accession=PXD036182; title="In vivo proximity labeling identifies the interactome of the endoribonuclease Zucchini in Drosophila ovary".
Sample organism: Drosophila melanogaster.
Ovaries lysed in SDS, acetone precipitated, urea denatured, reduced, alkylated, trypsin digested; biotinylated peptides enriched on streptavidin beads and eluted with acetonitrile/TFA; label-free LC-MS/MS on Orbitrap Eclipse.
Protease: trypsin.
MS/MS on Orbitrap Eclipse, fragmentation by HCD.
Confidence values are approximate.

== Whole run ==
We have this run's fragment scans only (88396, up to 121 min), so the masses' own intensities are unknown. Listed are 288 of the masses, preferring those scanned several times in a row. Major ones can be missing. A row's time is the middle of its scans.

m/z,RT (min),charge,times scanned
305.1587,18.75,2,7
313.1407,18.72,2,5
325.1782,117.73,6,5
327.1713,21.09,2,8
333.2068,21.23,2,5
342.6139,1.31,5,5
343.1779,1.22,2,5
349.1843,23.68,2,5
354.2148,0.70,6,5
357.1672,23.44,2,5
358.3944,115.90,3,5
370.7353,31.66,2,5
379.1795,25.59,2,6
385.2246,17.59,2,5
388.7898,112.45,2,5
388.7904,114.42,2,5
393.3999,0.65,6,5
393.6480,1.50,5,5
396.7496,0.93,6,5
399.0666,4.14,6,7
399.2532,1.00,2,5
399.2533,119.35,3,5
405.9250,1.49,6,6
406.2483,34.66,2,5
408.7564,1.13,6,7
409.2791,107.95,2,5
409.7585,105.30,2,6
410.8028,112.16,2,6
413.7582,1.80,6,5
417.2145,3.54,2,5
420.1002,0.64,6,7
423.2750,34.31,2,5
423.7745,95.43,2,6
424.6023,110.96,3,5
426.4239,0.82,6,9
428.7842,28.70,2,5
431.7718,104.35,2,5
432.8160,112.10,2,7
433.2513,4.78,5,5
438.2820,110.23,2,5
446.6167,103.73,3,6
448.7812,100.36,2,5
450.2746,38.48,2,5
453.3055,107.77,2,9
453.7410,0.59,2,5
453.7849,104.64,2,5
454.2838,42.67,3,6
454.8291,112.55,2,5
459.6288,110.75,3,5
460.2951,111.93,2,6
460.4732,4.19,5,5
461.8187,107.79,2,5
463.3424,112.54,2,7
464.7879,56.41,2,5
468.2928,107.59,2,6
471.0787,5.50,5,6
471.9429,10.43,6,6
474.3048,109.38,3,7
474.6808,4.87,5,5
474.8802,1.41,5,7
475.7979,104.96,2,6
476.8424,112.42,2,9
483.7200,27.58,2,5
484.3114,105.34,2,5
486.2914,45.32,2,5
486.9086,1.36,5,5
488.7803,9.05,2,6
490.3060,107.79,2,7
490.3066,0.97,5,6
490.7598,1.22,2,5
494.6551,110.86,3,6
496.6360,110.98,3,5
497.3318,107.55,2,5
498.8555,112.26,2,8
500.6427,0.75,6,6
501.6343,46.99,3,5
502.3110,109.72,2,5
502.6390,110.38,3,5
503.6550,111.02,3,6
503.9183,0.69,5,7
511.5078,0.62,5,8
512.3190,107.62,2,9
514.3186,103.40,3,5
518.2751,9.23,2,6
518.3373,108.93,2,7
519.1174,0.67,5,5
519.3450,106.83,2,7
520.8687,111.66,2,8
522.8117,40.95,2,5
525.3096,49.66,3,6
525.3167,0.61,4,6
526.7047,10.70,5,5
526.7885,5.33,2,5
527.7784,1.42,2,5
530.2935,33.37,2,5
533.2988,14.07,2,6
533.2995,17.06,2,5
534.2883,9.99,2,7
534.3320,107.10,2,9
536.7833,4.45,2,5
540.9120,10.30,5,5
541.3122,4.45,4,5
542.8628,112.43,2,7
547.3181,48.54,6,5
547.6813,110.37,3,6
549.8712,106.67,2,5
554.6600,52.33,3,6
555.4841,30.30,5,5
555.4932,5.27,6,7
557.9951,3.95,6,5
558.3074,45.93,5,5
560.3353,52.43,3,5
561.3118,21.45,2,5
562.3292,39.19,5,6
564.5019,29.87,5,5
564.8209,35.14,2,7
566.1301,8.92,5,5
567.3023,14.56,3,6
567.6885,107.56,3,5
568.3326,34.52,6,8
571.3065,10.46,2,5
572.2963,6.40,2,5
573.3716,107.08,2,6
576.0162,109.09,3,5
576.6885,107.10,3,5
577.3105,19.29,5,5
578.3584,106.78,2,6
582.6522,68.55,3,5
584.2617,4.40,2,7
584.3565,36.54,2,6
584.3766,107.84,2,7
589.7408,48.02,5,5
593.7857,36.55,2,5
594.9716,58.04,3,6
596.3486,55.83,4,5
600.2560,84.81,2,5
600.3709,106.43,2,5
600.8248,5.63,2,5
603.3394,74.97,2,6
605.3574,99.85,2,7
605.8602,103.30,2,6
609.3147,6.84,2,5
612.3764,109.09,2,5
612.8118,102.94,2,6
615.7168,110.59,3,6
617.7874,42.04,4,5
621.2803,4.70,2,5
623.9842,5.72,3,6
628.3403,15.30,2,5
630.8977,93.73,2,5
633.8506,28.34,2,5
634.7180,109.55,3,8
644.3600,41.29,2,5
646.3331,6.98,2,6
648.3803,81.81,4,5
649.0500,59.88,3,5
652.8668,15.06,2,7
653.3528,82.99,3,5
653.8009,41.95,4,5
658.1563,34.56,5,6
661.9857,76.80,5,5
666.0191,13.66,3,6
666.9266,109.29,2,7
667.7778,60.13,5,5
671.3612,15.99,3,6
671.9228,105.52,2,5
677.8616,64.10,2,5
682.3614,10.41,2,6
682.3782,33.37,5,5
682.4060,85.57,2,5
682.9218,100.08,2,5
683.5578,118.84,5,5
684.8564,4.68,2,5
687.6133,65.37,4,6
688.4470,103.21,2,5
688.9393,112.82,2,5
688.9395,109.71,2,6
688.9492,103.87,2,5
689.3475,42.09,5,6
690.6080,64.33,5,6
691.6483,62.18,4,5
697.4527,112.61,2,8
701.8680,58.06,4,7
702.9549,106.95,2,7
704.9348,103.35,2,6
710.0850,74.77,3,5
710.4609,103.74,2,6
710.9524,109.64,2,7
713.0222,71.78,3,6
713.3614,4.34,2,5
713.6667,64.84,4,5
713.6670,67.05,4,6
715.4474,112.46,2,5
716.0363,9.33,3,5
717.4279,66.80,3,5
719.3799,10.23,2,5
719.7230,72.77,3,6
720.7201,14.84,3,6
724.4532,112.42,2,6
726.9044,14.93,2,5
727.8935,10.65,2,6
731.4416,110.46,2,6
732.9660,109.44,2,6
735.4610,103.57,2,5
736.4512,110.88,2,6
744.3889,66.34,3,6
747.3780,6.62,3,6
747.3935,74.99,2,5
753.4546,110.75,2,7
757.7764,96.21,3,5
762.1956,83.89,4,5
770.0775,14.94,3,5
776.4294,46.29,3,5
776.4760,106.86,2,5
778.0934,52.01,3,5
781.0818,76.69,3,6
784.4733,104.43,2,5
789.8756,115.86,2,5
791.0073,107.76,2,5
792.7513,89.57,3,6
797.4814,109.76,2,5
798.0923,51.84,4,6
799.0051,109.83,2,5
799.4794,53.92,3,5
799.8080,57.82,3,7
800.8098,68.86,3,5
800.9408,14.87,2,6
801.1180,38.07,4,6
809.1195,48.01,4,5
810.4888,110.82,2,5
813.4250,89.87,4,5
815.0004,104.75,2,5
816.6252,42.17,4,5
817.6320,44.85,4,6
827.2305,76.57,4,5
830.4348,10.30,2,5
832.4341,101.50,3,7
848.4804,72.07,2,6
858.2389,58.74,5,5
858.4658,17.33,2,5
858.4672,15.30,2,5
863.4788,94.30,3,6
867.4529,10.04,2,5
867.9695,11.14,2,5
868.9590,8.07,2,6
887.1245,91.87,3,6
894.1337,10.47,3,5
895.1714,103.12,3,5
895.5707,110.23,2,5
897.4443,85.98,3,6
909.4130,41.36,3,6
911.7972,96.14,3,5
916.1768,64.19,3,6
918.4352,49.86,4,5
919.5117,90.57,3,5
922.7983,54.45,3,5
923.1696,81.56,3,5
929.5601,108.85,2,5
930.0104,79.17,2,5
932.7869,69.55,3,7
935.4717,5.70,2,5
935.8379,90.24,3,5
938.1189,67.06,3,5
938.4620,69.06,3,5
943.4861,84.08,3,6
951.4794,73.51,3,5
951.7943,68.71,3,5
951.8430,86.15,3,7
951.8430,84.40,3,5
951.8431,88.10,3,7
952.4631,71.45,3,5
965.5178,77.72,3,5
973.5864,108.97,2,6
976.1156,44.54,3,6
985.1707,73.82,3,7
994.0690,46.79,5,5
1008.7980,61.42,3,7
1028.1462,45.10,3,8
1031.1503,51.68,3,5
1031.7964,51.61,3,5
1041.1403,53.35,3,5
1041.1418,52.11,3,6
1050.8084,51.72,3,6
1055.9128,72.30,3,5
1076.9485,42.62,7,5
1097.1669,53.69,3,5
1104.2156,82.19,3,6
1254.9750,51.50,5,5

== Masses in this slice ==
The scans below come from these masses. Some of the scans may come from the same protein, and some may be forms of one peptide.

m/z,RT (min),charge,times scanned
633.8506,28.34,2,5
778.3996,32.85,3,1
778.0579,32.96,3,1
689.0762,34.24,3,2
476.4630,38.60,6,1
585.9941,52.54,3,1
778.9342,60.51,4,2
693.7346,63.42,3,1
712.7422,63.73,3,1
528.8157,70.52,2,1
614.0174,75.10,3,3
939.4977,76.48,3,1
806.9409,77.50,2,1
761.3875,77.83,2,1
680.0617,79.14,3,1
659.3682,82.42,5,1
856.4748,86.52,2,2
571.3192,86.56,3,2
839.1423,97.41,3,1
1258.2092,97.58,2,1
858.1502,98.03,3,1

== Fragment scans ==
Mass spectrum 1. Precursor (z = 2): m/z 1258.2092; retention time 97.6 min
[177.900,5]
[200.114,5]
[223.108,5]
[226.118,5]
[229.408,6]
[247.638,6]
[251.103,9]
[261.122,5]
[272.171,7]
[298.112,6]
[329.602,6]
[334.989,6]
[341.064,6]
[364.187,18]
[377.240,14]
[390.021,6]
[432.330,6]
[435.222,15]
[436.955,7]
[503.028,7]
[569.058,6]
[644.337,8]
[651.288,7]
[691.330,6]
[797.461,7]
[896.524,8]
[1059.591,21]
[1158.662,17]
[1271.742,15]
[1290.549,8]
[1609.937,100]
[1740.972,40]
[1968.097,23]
What each peak is: 223.108 -> a2, 226.118 -> internal-PQ, 251.103 -> b2, 272.171 -> y2, 364.187 -> b3, 435.222 -> b4, 644.337 -> b7-H2O, 797.461 -> y7, 896.524 -> y8, 1059.591 -> y9, 1158.662 -> y10, 1271.742 -> y11, 1609.937 -> y14, 1740.972 -> y15, 1968.097 -> y18
Peptide candidates:
1) SYLALGGIMPQILVYVQGQLVPR (0.99)
Source protein: EG:8D8.1 protein (fs(1)N, O76904)

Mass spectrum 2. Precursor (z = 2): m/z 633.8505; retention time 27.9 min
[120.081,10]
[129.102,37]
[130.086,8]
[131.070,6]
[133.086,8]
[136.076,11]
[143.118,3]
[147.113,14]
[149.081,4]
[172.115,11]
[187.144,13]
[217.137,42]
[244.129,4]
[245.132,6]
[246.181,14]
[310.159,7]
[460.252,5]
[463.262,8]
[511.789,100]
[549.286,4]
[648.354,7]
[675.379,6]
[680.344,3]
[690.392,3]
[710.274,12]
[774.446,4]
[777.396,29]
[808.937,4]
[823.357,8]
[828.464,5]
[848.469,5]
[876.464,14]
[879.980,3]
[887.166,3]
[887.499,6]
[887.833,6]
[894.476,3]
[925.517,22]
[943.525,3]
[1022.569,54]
What each peak is: nothing assigned
Peptide candidates: unknown

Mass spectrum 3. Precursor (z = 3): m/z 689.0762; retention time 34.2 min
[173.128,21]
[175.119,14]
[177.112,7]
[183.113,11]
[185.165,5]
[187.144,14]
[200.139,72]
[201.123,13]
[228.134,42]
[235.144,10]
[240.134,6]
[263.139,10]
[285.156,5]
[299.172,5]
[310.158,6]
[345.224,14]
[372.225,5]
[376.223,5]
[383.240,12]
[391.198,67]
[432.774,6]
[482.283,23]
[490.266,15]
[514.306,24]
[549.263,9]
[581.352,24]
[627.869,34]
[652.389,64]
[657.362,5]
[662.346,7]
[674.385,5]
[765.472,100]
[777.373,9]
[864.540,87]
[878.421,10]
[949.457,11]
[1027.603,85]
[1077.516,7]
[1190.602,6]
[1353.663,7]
What each peak is: 175.119 -> y1, 285.156 -> b3, 383.240 -> y6 2+, 652.389 -> y5, 765.472 -> y6
Peptide candidates:
1) GQVLVQVK[Acetyl]RSYLLRHAR (0.20)
2) [Acetyl]-GQVLVQVKRSYLLRHAR (0.05)
The doubt is over which residue is modified.
Source protein: Rieske domain-containing protein (Dmel\CG10700, Q9VJ03), if the peptide is right

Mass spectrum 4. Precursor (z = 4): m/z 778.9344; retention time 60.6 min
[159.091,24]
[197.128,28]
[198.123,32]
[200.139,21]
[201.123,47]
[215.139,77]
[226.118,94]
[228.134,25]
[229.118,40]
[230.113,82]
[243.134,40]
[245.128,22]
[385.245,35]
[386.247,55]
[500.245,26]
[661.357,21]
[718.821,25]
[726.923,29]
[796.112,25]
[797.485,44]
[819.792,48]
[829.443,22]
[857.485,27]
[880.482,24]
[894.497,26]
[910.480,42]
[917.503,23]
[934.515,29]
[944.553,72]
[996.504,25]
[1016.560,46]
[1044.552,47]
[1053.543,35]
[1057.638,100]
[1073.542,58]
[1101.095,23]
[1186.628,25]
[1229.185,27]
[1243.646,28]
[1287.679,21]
What each peak is: 215.139 -> a2, 228.134 -> internal-AGV, 230.113 -> y5-NH3 2+, 243.134 -> b2, 796.112 -> y23 3+, 819.792 -> y24 3+, 857.485 -> y25 3+, 917.503 -> y9, 1229.185 -> y24 2+
Peptide candidates:
1) ELATQIAGVTEKLTQGTNLKVQSLLGGNTK (0.60)
Source protein: DEAD box protein 21E2 (Dbp21E2, Q9VPT3), if the peptide is right

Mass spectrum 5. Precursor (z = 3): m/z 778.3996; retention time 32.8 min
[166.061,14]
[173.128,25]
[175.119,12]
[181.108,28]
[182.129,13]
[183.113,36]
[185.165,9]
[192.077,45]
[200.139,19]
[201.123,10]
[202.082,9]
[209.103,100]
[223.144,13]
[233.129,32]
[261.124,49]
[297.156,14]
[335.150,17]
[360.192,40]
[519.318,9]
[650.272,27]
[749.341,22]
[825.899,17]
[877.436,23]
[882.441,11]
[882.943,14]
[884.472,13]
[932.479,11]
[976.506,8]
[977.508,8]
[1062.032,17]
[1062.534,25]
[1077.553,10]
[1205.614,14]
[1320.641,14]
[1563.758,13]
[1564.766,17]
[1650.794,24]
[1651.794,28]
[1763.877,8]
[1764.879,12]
What each peak is: 173.128 -> internal-IS-CO, 175.119 -> y1, 181.108 -> a2, 183.113 -> internal-IS-H2O, 201.123 -> internal-IS, 209.103 -> b2, 233.129 -> internal-PY-CO, 261.124 -> internal-PY, 335.150 -> y2, 360.192 -> internal-PYV, 650.272 -> y4, 749.341 -> y5, 825.899 -> y14 2+, 877.436 -> y6, 882.441 -> y15 2+, 882.943 -> y15 2+ M+1, 976.506 -> y7, 977.508 -> y7 M+1, 1062.032 -> y18 2+, 1062.534 -> y18 2+ M+1, 1077.553 -> y8, 1205.614 -> y9, 1320.641 -> y10, 1563.758 -> y13, 1564.766 -> y13 M+1, 1650.794 -> y14, 1651.794 -> y14 M+1, 1763.877 -> y15, 1764.879 -> y15 M+1
Peptide candidates:
1) AHPYVISGSVDQTVKVWEC[Carbamidomethyl]R via the M+2 peak (0.90)
Source protein: Lissencephaly-1 homolog (Lis-1, Q7KNS3)

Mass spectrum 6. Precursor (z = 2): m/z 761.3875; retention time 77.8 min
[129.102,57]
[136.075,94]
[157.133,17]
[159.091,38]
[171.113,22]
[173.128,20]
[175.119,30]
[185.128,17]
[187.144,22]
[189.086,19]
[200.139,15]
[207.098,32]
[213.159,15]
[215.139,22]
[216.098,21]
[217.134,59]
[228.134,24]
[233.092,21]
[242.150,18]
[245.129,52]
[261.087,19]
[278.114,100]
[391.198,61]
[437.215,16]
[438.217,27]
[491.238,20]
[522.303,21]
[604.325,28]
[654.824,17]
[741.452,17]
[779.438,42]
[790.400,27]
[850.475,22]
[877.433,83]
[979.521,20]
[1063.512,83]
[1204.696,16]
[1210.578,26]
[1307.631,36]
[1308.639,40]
What each peak is: 159.091 -> Imm-W, 175.119 -> y1, 187.144 -> a2, 215.139 -> b2, 491.238 -> y4, 604.325 -> y5, 790.400 -> y6, 877.433 -> y7, 1063.512 -> y8, 1210.578 -> y9, 1307.631 -> y10, 1308.639 -> y10 M+1
Peptide candidates:
1) LTPFWSWLQMGR (0.99)
Source protein: Dolichyl-phosphate beta-glucosyltransferase (wol, Q9VLQ1)

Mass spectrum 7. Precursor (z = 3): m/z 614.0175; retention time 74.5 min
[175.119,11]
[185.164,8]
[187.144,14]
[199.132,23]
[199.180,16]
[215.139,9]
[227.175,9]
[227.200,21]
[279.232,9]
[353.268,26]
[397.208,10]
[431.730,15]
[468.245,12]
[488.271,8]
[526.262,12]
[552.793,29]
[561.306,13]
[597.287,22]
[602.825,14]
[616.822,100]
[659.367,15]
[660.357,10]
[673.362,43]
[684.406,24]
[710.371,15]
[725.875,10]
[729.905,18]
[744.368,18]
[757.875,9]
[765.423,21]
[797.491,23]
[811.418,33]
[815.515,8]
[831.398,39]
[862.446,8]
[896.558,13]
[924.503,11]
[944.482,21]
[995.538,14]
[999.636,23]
What each peak is: 175.119 -> y1, 526.262 -> y4, 684.406 -> b6, 744.368 -> y6, 797.491 -> b7, 831.398 -> y7, 896.558 -> b8, 944.482 -> y8
Peptide candidates:
1) KVPPYVLVLSAFTSYR (0.90)
Source protein: Dolichyl-P-Man:Man5GlcNAc2-PP-dolichol alpha-1,3-mannosyltransferase l(2)not2 (l(2)not2, P82149) (or a close relative)
Likely interfering peptide: ARPSIEAHLEQILAITIEASYK/4 at m/z 614.09, with 397.208 -> y3, 468.245 -> y4, 597.287 -> y5, 710.371 -> y6, 811.418 -> y7, 862.446 -> b8, 924.503 -> y8, 995.538 -> y9

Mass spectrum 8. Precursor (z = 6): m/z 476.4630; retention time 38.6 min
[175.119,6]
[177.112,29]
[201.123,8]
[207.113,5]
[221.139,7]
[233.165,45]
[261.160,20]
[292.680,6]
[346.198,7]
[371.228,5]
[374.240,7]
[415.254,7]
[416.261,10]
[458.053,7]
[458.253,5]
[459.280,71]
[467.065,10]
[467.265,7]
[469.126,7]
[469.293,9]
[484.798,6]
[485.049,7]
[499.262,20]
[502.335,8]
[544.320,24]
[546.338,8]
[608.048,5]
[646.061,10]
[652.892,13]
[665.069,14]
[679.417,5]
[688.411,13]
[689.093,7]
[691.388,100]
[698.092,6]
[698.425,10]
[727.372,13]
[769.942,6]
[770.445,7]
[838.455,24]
What each peak is: nothing assigned
Peptide candidates: not identified

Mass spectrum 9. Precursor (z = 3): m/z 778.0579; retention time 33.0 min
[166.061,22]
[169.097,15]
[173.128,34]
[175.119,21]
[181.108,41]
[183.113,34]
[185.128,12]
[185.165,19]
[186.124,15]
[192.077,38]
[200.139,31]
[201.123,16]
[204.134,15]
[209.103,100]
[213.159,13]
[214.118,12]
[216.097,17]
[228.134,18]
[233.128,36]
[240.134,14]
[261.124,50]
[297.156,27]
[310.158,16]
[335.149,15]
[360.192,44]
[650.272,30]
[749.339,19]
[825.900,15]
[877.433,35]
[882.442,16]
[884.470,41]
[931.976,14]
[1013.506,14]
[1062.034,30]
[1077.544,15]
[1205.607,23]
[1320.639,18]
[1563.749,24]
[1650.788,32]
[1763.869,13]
What each peak is: 173.128 -> internal-IS-CO, 175.119 -> y1, 181.108 -> a2, 183.113 -> internal-IS-H2O, 185.165 -> internal-VI-CO, 201.123 -> internal-IS, 209.103 -> b2, 213.159 -> internal-VI, 233.128 -> internal-PY-CO, 261.124 -> internal-PY, 335.149 -> y2, 360.192 -> internal-PYV, 650.272 -> y4, 749.339 -> y5, 825.900 -> y14 2+, 877.433 -> y6, 882.442 -> y15 2+, 931.976 -> y16 2+, 1013.506 -> y17 2+, 1062.034 -> y18 2+, 1077.544 -> y8, 1205.607 -> y9, 1320.639 -> y10, 1563.749 -> y13, 1650.788 -> y14, 1763.869 -> y15
Peptide candidates:
1) AHPYVISGSVDQTVKVWEC[Carbamidomethyl]R via the M+1 peak (0.99)
Source protein: Lissencephaly-1 homolog (Lis-1, Q7KNS3)

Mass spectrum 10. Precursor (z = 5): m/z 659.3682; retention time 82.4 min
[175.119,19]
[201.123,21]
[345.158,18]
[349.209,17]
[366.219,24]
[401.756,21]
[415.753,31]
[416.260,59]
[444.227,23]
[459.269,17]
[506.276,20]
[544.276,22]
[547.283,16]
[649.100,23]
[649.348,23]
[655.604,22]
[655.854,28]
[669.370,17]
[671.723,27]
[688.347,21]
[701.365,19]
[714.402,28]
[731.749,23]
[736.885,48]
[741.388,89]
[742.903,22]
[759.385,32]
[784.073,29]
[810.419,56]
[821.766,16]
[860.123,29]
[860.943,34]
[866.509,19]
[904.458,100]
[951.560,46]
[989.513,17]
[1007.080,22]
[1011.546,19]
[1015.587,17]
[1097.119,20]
What each peak is: 345.158 -> b3, 444.227 -> b4, 544.276 -> internal-PFALD, 688.347 -> b6, 731.749 -> y19 3+, 759.385 -> b7, 866.509 -> y15 2+, 951.560 -> y17 2+, 1007.080 -> y18-NH3 2+, 1015.587 -> y18 2+, 1097.119 -> y19 2+
Peptide candidates:
1) LC[Carbamidomethyl]AVPFALDLYQGLELFQKKVTIKQQGGK (0.90)
Source protein: RRM domain-containing protein (dRbm7, Q9VPK4)

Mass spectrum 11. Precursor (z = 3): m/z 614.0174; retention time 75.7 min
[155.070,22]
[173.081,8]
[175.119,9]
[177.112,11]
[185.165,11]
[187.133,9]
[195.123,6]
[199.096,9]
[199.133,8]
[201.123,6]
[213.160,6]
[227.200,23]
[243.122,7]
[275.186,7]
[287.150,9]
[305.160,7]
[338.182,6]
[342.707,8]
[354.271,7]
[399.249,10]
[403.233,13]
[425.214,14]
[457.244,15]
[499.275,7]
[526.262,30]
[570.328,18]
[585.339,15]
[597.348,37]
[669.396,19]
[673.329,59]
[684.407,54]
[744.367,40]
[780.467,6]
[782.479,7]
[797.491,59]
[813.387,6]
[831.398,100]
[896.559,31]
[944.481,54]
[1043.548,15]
The same precursor as scan 7. Shared peaks include scan 7's b6, b7, b8, y1, y4, y6, y7 and y8.
What each peak is: 175.119 -> y1, 185.165 -> internal-VL-CO, 201.123 -> internal-LS, 213.160 -> internal-VL, 338.182 -> y2, 342.707 -> b6 2+, 399.249 -> b7 2+, 425.214 -> y3, 457.244 -> internal-VPPY, 526.262 -> y4, 570.328 -> internal-PPYVL, 585.339 -> b5, 669.396 -> internal-PPYVLV, 673.329 -> y5, 684.407 -> b6, 744.367 -> y6, 780.467 -> b7-NH3, 797.491 -> b7, 813.387 -> y7-H2O, 831.398 -> y7, 896.559 -> b8, 944.481 -> y8, 1043.548 -> y9
Peptide candidates:
1) KVPPYVLVLSAFTSYR (0.99)
Source protein: Dolichyl-P-Man:Man5GlcNAc2-PP-dolichol alpha-1,3-mannosyltransferase l(2)not2 (l(2)not2, P82149) (or a close relative)

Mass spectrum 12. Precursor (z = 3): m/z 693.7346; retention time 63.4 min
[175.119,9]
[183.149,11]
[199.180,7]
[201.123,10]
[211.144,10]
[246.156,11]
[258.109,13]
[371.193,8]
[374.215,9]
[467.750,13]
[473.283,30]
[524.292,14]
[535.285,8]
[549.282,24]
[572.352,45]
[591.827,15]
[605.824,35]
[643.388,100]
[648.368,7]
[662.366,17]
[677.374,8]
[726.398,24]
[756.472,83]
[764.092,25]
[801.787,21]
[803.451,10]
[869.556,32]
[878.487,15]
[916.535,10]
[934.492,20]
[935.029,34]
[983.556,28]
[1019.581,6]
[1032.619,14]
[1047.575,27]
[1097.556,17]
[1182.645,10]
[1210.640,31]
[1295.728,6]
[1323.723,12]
What each peak is: 175.119 -> y1, 183.149 -> a2, 211.144 -> b2, 246.156 -> y2, 374.215 -> y3, 473.283 -> y4, 524.292 -> b10 2+, 572.352 -> y5, 605.824 -> b11 2+, 643.388 -> y6, 662.366 -> b12 2+, 756.472 -> y7, 869.556 -> y8, 878.487 -> y16 2+, 916.535 -> b9, 935.029 -> y17 2+, 983.556 -> y18 2+, 1019.581 -> a10, 1032.619 -> y9, 1047.575 -> b10, 1182.645 -> a11, 1210.640 -> b11, 1295.728 -> a12, 1323.723 -> b12
Peptide candidates:
1) LPLNRPPGAMYLLAVVQAR (0.99)
Source protein: EG:8D8.1 protein (fs(1)N, O76904)

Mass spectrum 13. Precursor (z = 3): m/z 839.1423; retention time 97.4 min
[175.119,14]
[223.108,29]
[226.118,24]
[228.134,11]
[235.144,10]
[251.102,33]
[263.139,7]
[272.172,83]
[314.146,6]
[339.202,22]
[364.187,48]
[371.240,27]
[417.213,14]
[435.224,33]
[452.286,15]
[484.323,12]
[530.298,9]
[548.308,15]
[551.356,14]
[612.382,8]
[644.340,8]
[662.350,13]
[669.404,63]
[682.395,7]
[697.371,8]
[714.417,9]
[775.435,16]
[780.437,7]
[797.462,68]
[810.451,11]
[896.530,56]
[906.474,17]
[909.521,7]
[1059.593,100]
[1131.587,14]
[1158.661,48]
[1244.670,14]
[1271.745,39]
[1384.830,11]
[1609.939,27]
The same neutral mass as scan 1, in a different charge state and at about the same time. Shared peaks include scan 1's b4, y2, y7, y8, y9, y10, y11 and y14.
What each peak is: 175.119 -> y1, 223.108 -> a2, 226.118 -> internal-PQ, 228.134 -> internal-VQ, 235.144 -> internal-VY-CO, 251.102 -> b2, 263.139 -> internal-VY, 272.172 -> y2, 314.146 -> internal-QGQ, 339.202 -> internal-PQI, 364.187 -> b3, 371.240 -> y3, 417.213 -> b4-H2O, 435.224 -> b4, 452.286 -> internal-PQIL, 484.323 -> y4, 530.298 -> y9 2+, 548.308 -> b5, 551.356 -> internal-PQILV, 612.382 -> y5, 644.340 -> b7-H2O, 662.350 -> b7, 669.404 -> y6, 714.417 -> internal-PQILVY, 775.435 -> b8, 780.437 -> y7-NH3, 797.462 -> y7, 896.530 -> y8, 906.474 -> b9, 1059.593 -> y9, 1131.587 -> b11, 1158.661 -> y10, 1244.670 -> b12, 1271.745 -> y11, 1384.830 -> y12, 1609.939 -> y14
Peptide candidates:
1) SYLALGGIMPQILVYVQGQLVPR (0.99)
Source protein: EG:8D8.1 protein (fs(1)N, O76904)

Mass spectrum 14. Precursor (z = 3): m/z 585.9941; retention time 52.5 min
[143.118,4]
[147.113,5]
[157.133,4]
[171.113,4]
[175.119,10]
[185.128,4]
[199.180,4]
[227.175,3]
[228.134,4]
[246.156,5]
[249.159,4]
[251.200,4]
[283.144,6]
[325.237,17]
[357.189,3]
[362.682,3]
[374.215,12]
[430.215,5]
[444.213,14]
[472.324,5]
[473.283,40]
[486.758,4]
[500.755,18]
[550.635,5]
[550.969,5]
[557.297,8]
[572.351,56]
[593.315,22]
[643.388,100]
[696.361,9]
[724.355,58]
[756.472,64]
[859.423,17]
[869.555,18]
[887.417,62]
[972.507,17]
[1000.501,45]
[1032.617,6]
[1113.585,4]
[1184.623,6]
Relative to scan 12, the neutral mass is about 323.22 Da lighter. Recurring here: scan 12's y2, y3, y4, y5, y6, y7, y8 and y9. Moved by the same mass, divided by the ion's charge: scan 12's b9 to 593.315 (b6 here), b10 to 724.355 (b7 here), b10 2+ to 362.682 (b7 2+ here), b11 to 887.417 (b8 here), b11 2+ to 444.213 (b8 2+ here).
What each peak is: 143.118 -> internal-AV-CO, 157.133 -> internal-LA-CO, 171.113 -> internal-AV, 175.119 -> y1, 185.128 -> internal-LA, 199.180 -> internal-LL-CO, 227.175 -> internal-LL, 228.134 -> internal-VQ, 246.156 -> y2, 357.189 -> y3-NH3, 362.682 -> b7 2+, 374.215 -> y3, 444.213 -> b8 2+, 473.283 -> y4, 500.755 -> b9 2+, 557.297 -> b10 2+, 572.351 -> y5, 593.315 -> b6, 643.388 -> y6, 696.361 -> a7, 724.355 -> b7, 756.472 -> y7, 859.423 -> a8, 869.555 -> y8, 887.417 -> b8, 972.507 -> a9, 1000.501 -> b9, 1032.617 -> y9, 1113.585 -> b10, 1184.623 -> b11
Peptide candidates:
1) NRPPGAMYLLAVVQAR (0.99)
Source protein: EG:8D8.1 protein (fs(1)N, O76904)

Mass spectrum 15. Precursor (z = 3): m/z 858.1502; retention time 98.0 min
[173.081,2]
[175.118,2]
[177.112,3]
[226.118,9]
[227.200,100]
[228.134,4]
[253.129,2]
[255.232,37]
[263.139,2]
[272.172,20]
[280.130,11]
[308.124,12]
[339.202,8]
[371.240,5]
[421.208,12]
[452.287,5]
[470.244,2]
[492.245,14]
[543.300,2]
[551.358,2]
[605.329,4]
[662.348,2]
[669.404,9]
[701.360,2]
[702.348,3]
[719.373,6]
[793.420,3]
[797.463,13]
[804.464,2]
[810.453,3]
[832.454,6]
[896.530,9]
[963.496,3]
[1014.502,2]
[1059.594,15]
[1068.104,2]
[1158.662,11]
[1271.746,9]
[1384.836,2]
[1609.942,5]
Against scan 13, the neutral mass is about 57.02 Da heavier. Shared peaks include that scan's y6, y7, y8, y9, y10, y11, y12 and y14. Moved by the same mass: that scan's b2 to 308.124, b3 to 421.208, b4 to 492.245, b5 to 605.329, b7 to 719.373.
What each peak is: 175.118 -> y1, 226.118 -> internal-PQ, 228.134 -> internal-VQ, 263.139 -> internal-VY, 272.172 -> y2, 280.130 -> a2, 308.124 -> b2, 339.202 -> internal-PQI, 371.240 -> y3, 421.208 -> b3, 452.287 -> internal-PQIL, 470.244 -> internal-IMPQ, 492.245 -> b4, 551.358 -> internal-PQILV, 605.329 -> b5, 662.348 -> b6, 669.404 -> y6, 701.360 -> b7-H2O, 719.373 -> b7, 797.463 -> y7, 804.464 -> a8, 832.454 -> b8, 896.530 -> y8, 963.496 -> b9, 1059.594 -> y9, 1068.104 -> y20-NH3 2+, 1158.662 -> y10, 1271.746 -> y11, 1384.836 -> y12, 1609.942 -> y14
Peptide candidates:
1) [Carbamidomethyl]-SYLALGGIMPQILVYVQGQLVPR (0.70)
Source protein: EG:8D8.1 protein (fs(1)N, O76904), if the peptide is right

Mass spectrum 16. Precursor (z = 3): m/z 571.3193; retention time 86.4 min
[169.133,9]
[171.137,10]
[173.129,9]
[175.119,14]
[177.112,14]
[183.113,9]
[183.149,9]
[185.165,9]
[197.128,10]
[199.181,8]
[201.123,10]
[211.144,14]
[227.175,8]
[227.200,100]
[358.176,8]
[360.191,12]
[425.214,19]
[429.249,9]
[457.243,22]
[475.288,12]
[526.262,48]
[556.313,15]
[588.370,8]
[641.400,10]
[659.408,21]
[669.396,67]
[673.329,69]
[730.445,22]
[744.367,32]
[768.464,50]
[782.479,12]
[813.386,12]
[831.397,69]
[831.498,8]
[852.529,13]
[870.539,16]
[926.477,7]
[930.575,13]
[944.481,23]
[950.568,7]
Relative to scan 11, this peptide measures about 128.09 Da lighter. Recurring here: scan 11's y1, y3, y4, y5, y6, y7 and y8. Moved by the same mass: scan 11's b5 to 457.243 (b4 here), b6 to 556.313 (b5 here), b7 to 669.396 (b6 here), b8 to 768.464 (b7 here).
What each peak is: 169.133 -> a2, 173.129 -> internal-LS-CO, 175.119 -> y1, 183.113 -> internal-LS-H2O, 197.128 -> b2, 201.123 -> internal-LS, 358.176 -> internal-PPY, 360.191 -> internal-PYV, 425.214 -> y3, 429.249 -> a4, 457.243 -> b4, 526.262 -> y4, 556.313 -> b5, 641.400 -> a6, 669.396 -> b6, 673.329 -> y5, 744.367 -> y6, 768.464 -> b7, 813.386 -> y7-H2O, 831.397 -> y7, 926.477 -> y8-H2O, 944.481 -> y8, 950.568 -> b9-H2O
Peptide candidates:
1) VPPYVLVLSAFTSYR (0.99)
Source protein: Dolichyl-P-Man:Man5GlcNAc2-PP-dolichol alpha-1,3-mannosyltransferase l(2)not2 (l(2)not2, P82149) (or a close relative)
Likely interfering peptide: ILKPLFASIAALITNK/3 at m/z 571.69, with 227.175 -> b2, 475.288 -> y4, 588.370 -> y5, 659.408 -> y6, 730.445 -> y7, 870.539 -> b8

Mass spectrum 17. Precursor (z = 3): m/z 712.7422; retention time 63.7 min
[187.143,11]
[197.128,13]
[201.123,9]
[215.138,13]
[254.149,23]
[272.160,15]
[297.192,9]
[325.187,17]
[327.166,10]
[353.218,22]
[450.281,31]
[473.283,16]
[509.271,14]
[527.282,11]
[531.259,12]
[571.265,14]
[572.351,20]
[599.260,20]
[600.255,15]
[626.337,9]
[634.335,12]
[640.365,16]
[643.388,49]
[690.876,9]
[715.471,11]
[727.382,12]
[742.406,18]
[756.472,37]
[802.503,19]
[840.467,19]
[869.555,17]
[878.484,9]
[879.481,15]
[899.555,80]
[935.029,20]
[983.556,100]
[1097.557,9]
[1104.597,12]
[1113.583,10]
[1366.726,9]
Compared with scan 12, the neutral mass is about 57.02 Da heavier. Recurring here: that scan's y4, y5, y6, y7, y8, y16 2+, y17 2+ and y18 2+. Shifted by that mass, divided by the ion's charge: scan 12's b10 to 1104.597, b11 2+ to 634.335, b12 2+ to 690.876.
What each peak is: 325.187 -> internal-PLN, 473.283 -> y4, 572.351 -> y5, 634.335 -> b11 2+, 643.388 -> y6, 690.876 -> b12 2+, 756.472 -> y7, 869.555 -> y8, 878.484 -> y16 2+, 935.029 -> y17 2+, 983.556 -> y18 2+, 1104.597 -> b10
Peptide candidates:
1) [Carbamidomethyl]-LPLNRPPGAMYLLAVVQAR (0.85)
Source protein: EG:8D8.1 protein (fs(1)N, O76904)

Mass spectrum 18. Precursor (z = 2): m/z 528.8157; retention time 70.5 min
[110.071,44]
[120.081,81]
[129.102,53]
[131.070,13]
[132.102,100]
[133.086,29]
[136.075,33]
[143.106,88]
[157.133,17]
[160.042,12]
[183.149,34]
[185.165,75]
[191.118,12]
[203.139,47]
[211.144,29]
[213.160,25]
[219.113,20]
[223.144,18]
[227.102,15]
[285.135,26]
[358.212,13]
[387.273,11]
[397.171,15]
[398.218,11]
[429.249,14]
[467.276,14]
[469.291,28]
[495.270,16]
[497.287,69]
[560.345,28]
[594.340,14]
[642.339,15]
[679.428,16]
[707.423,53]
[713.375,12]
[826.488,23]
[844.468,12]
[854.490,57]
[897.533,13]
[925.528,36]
What each peak is: 110.071 -> Imm-H, 120.081 -> Imm-F, 132.102 -> y1, 183.149 -> internal-PI-CO, 185.165 -> a2, 191.118 -> internal-FA-CO, 203.139 -> y2, 211.144 -> internal-PI, 213.160 -> b2, 219.113 -> internal-FA, 285.135 -> internal-FH, 358.212 -> internal-PIF, 398.218 -> internal-IFH, 429.249 -> internal-PIFA, 469.291 -> a4, 495.270 -> internal-IFHP, 497.287 -> b4, 560.345 -> y5, 594.340 -> b5, 679.428 -> a6, 707.423 -> b6, 844.468 -> y7, 854.490 -> b7, 897.533 -> a8, 925.528 -> b8
Peptide candidates:
1) VIFHPIFAL (0.99)
Source protein: Lissencephaly-1 homolog (Lis-1, Q7KNS3)

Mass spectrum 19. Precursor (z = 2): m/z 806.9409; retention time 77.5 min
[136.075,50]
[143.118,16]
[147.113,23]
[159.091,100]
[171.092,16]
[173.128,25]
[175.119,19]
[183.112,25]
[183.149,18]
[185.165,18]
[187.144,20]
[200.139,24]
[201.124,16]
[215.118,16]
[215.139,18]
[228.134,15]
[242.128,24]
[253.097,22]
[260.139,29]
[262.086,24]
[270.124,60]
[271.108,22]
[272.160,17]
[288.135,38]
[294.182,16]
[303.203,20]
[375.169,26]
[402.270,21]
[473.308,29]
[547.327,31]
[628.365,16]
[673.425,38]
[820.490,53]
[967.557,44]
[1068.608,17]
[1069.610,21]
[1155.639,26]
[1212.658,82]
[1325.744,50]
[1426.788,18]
What each peak is: 147.113 -> y1, 159.091 -> Imm-W, 173.128 -> internal-SL-CO, 183.112 -> internal-SL-H2O, 187.144 -> internal-TL-CO, 201.124 -> internal-SL, 215.139 -> internal-TL, 228.134 -> internal-AVG, 260.139 -> a2, 270.124 -> b2-H2O, 272.160 -> internal-TLG, 288.135 -> b2, 303.203 -> y3, 402.270 -> y4, 473.308 -> y5, 673.425 -> y7, 820.490 -> y8, 967.557 -> y9, 1068.608 -> y10, 1069.610 -> y10 M+1, 1155.639 -> y11, 1212.658 -> y12, 1325.744 -> y13, 1426.788 -> y14
Peptide candidates:
1) WTLGSTFFSLAVGVK (0.99)
Source protein: Dolichyl-P-Man:Man5GlcNAc2-PP-dolichol alpha-1,3-mannosyltransferase l(2)not2 (l(2)not2, P82149) (or a close relative)

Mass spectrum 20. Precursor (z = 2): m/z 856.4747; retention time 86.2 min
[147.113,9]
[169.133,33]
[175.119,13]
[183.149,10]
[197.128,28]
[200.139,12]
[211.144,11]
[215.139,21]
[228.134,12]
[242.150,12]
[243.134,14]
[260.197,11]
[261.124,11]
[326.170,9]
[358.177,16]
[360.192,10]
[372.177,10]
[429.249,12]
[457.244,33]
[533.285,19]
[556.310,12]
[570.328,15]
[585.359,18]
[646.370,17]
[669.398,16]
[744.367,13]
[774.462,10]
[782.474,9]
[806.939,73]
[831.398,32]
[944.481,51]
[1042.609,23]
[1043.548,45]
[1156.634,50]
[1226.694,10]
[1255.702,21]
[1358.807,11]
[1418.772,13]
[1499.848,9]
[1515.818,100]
The same neutral mass as scan 16, at another charge and at about the same time. Shared peaks include scan 16's b2, b4, b5, b6, y1, y6, y7 and y8.
What each peak is: 169.133 -> a2, 175.119 -> y1, 197.128 -> b2, 261.124 -> internal-PY, 358.177 -> internal-PPY, 360.192 -> internal-PYV, 429.249 -> a4, 457.244 -> b4, 556.310 -> b5, 570.328 -> internal-PPYVL, 669.398 -> b6, 744.367 -> y6, 806.939 -> y14 2+, 831.398 -> y7, 944.481 -> y8, 1043.548 -> y9, 1156.634 -> y10, 1255.702 -> y11, 1418.772 -> y12, 1515.818 -> y13
Peptide candidates:
1) VPPYVLVLSAFTSYR (0.99)
Source protein: Dolichyl-P-Man:Man5GlcNAc2-PP-dolichol alpha-1,3-mannosyltransferase l(2)not2 (l(2)not2, P82149) (or a close relative)

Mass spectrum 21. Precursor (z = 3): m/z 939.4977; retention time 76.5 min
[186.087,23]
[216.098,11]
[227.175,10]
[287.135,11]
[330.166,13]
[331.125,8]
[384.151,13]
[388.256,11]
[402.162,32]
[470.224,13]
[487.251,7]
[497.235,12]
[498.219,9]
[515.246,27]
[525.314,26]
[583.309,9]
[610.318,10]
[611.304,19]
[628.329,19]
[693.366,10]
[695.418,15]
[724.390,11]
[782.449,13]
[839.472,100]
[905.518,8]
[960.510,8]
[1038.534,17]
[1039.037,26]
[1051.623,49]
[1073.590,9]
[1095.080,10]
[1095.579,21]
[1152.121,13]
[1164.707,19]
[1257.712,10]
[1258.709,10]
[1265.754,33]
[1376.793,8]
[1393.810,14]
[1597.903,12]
What each peak is: 186.087 -> b2, 216.098 -> internal-NT, 227.175 -> internal-IL, 287.135 -> b3, 330.166 -> internal-TDI, 331.125 -> internal-NTD, 384.151 -> b4-H2O, 388.256 -> y3, 402.162 -> b4, 487.251 -> a5, 497.235 -> b5-H2O, 498.219 -> b5-NH3, 515.246 -> b5, 525.314 -> y4, 610.318 -> b6-H2O, 611.304 -> b6-NH3, 628.329 -> b6, 695.418 -> y6, 724.390 -> b7-NH3, 782.449 -> y7, 839.472 -> y8, 1038.534 -> y19 2+, 1039.037 -> y19 2+ M+1, 1051.623 -> y10, 1095.080 -> y20 2+, 1095.579 -> y20 2+ M+1, 1164.707 -> y11, 1265.754 -> y12, 1376.793 -> y13-NH3, 1393.810 -> y13, 1597.903 -> y15
Peptide candidates:
1) ANTDILLGFNC[Carbamidomethyl]GFQTLLVGSGIHQLK (0.99)
Source protein: FI11325p (Dmel\CG5567, Q9VVL5)

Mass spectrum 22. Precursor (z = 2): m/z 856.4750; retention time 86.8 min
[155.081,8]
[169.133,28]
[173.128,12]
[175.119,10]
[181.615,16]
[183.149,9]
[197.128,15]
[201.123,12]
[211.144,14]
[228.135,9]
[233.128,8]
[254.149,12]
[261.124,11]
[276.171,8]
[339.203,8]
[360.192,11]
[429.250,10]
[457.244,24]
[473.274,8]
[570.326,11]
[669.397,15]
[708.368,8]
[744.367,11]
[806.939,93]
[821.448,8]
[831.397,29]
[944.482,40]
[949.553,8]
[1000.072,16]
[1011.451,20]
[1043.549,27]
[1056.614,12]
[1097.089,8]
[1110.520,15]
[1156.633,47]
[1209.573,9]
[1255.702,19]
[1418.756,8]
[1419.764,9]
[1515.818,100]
The same precursor as scan 20. Shared peaks include that scan's y7, y8, y9, y10, y11, y12, y13 and y14 2+.
What each peak is: 169.133 -> a2, 173.128 -> internal-LS-CO, 175.119 -> y1, 197.128 -> b2, 201.123 -> internal-LS, 233.128 -> internal-PY-CO, 261.124 -> internal-PY, 276.171 -> b3-H2O, 360.192 -> internal-PYV, 429.250 -> a4, 457.244 -> b4, 473.274 -> internal-PYVL, 570.326 -> internal-PPYVL, 669.397 -> b6, 744.367 -> y6, 806.939 -> y14 2+, 831.397 -> y7, 944.482 -> y8, 1043.549 -> y9, 1156.633 -> y10, 1255.702 -> y11, 1418.756 -> y12, 1419.764 -> y12 M+1, 1515.818 -> y13
Peptide candidates:
1) VPPYVLVLSAFTSYR (0.99)
Source protein: Dolichyl-P-Man:Man5GlcNAc2-PP-dolichol alpha-1,3-mannosyltransferase l(2)not2 (l(2)not2, P82149) (or a close relative)

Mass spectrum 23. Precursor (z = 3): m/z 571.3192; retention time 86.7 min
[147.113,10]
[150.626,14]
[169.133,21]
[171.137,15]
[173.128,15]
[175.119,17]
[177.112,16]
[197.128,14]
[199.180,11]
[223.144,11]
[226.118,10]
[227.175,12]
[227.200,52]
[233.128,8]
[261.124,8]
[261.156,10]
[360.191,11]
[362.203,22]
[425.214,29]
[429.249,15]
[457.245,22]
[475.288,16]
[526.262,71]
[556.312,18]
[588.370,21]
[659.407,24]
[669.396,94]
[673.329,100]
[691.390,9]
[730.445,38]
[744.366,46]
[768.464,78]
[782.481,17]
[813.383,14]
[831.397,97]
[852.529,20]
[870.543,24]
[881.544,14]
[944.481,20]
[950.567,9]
The same precursor as scan 16 and at about the same time. Shared peaks include that scan's b7, y1, y3, y4, y5, y6, y7 and y8.
What each peak is: 169.133 -> a2, 175.119 -> y1, 197.128 -> b2, 233.128 -> internal-PY-CO, 261.124 -> internal-PY, 360.191 -> internal-PYV, 425.214 -> y3, 429.249 -> a4, 457.245 -> b4, 475.288 -> internal-YVLV, 526.262 -> y4, 556.312 -> b5, 669.396 -> b6, 673.329 -> y5, 744.366 -> y6, 768.464 -> b7, 813.383 -> y7-H2O, 831.397 -> y7, 881.544 -> b8, 944.481 -> y8, 950.567 -> b9-H2O
Peptide candidates:
1) VPPYVLVLSAFTSYR (0.99)
Source protein: Dolichyl-P-Man:Man5GlcNAc2-PP-dolichol alpha-1,3-mannosyltransferase l(2)not2 (l(2)not2, P82149) (or a close relative)

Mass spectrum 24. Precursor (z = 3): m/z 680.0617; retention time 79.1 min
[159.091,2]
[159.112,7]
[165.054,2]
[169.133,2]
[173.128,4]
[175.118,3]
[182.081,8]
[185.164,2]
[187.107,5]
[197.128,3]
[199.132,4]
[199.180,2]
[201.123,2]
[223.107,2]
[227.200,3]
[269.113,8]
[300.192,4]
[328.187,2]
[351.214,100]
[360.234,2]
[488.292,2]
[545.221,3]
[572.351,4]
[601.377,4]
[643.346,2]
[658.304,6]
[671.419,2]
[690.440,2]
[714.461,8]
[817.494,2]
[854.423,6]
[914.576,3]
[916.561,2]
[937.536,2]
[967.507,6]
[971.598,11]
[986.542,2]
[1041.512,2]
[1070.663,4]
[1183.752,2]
What each peak is: 175.118 -> y1, 914.576 -> b7, 971.598 -> b8, 1070.663 -> b9
Peptide candidates:
1) IRVLIYRGVQGFVDFVR via the M+1 peak (0.35)
Source protein: EG:8D8.1 protein (fs(1)N, O76904), if the peptide is right

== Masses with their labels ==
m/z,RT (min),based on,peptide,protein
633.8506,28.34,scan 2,no label,-
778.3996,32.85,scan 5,AHPYVISGSVDQTVKVWEC[Carbamidomethyl]R via the M+2 peak,Lis-1
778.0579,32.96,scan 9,AHPYVISGSVDQTVKVWEC[Carbamidomethyl]R via the M+1 peak,Lis-1
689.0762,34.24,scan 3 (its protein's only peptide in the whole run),GQVLVQVK[Acetyl]RSYLLRHAR (only a guess),"Rieske domain-containing protein (Q9VJ03), if the peptide is right (rests on one peptide)"
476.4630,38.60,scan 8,no label,-
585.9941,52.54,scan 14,NRPPGAMYLLAVVQAR,fs(1)N
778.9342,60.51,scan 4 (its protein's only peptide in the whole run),ELATQIAGVTEKLTQGTNLKVQSLLGGNTK (uncertain),"Dbp21E2, if the peptide is right (rests on one peptide)"
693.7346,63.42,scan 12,LPLNRPPGAMYLLAVVQAR,fs(1)N
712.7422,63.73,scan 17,[Carbamidomethyl]-LPLNRPPGAMYLLAVVQAR,fs(1)N
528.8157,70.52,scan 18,VIFHPIFAL,Lis-1
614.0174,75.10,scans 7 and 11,KVPPYVLVLSAFTSYR,l(2)not2 (or a close relative)
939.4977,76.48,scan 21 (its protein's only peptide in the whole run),ANTDILLGFNC[Carbamidomethyl]GFQTLLVGSGIHQLK,FI11325p (Q9VVL5) (rests on one peptide)
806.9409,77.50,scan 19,WTLGSTFFSLAVGVK,l(2)not2 (or a close relative)
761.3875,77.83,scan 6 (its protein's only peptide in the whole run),LTPFWSWLQMGR,wol (rests on one peptide)
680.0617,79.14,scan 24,IRVLIYRGVQGFVDFVR via the M+1 peak (only a guess),"fs(1)N, if the peptide is right"
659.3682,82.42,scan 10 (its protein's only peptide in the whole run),LC[Carbamidomethyl]AVPFALDLYQGLELFQKKVTIKQQGGK,dRbm7 (rests on one peptide)
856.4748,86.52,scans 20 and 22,VPPYVLVLSAFTSYR,l(2)not2 (or a close relative)
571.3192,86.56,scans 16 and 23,VPPYVLVLSAFTSYR,l(2)not2 (or a close relative)
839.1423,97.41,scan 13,SYLALGGIMPQILVYVQGQLVPR,fs(1)N
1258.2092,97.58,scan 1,SYLALGGIMPQILVYVQGQLVPR,fs(1)N
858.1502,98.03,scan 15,[Carbamidomethyl]-SYLALGGIMPQILVYVQGQLVPR (uncertain),"fs(1)N, if the peptide is right"

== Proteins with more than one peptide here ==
- Scans 1, 12, 13, 14 and 17: 3 peptides of EG:8D8.1 protein (fs(1)N, O76904). These scans cover residues 379-401 and 2080-2098 of its 2118 residues. Scans 15 and 24 may belong here too.
- Scans 5, 9 and 18: 2 peptides of Lissencephaly-1 homolog (Lis-1, Q7KNS3). These scans cover residues 114-122 and 392-411 of its 411 residues.
- Scans 7, 11, 16, 19, 20, 22 and 23: 3 peptides of Dolichyl-P-Man:Man5GlcNAc2-PP-dolichol alpha-1,3-mannosyltransferase l(2)not2 (l(2)not2, P82149). These scans cover residues 151-166 and 197-211 of its 484 residues. Each could also come from a close relative.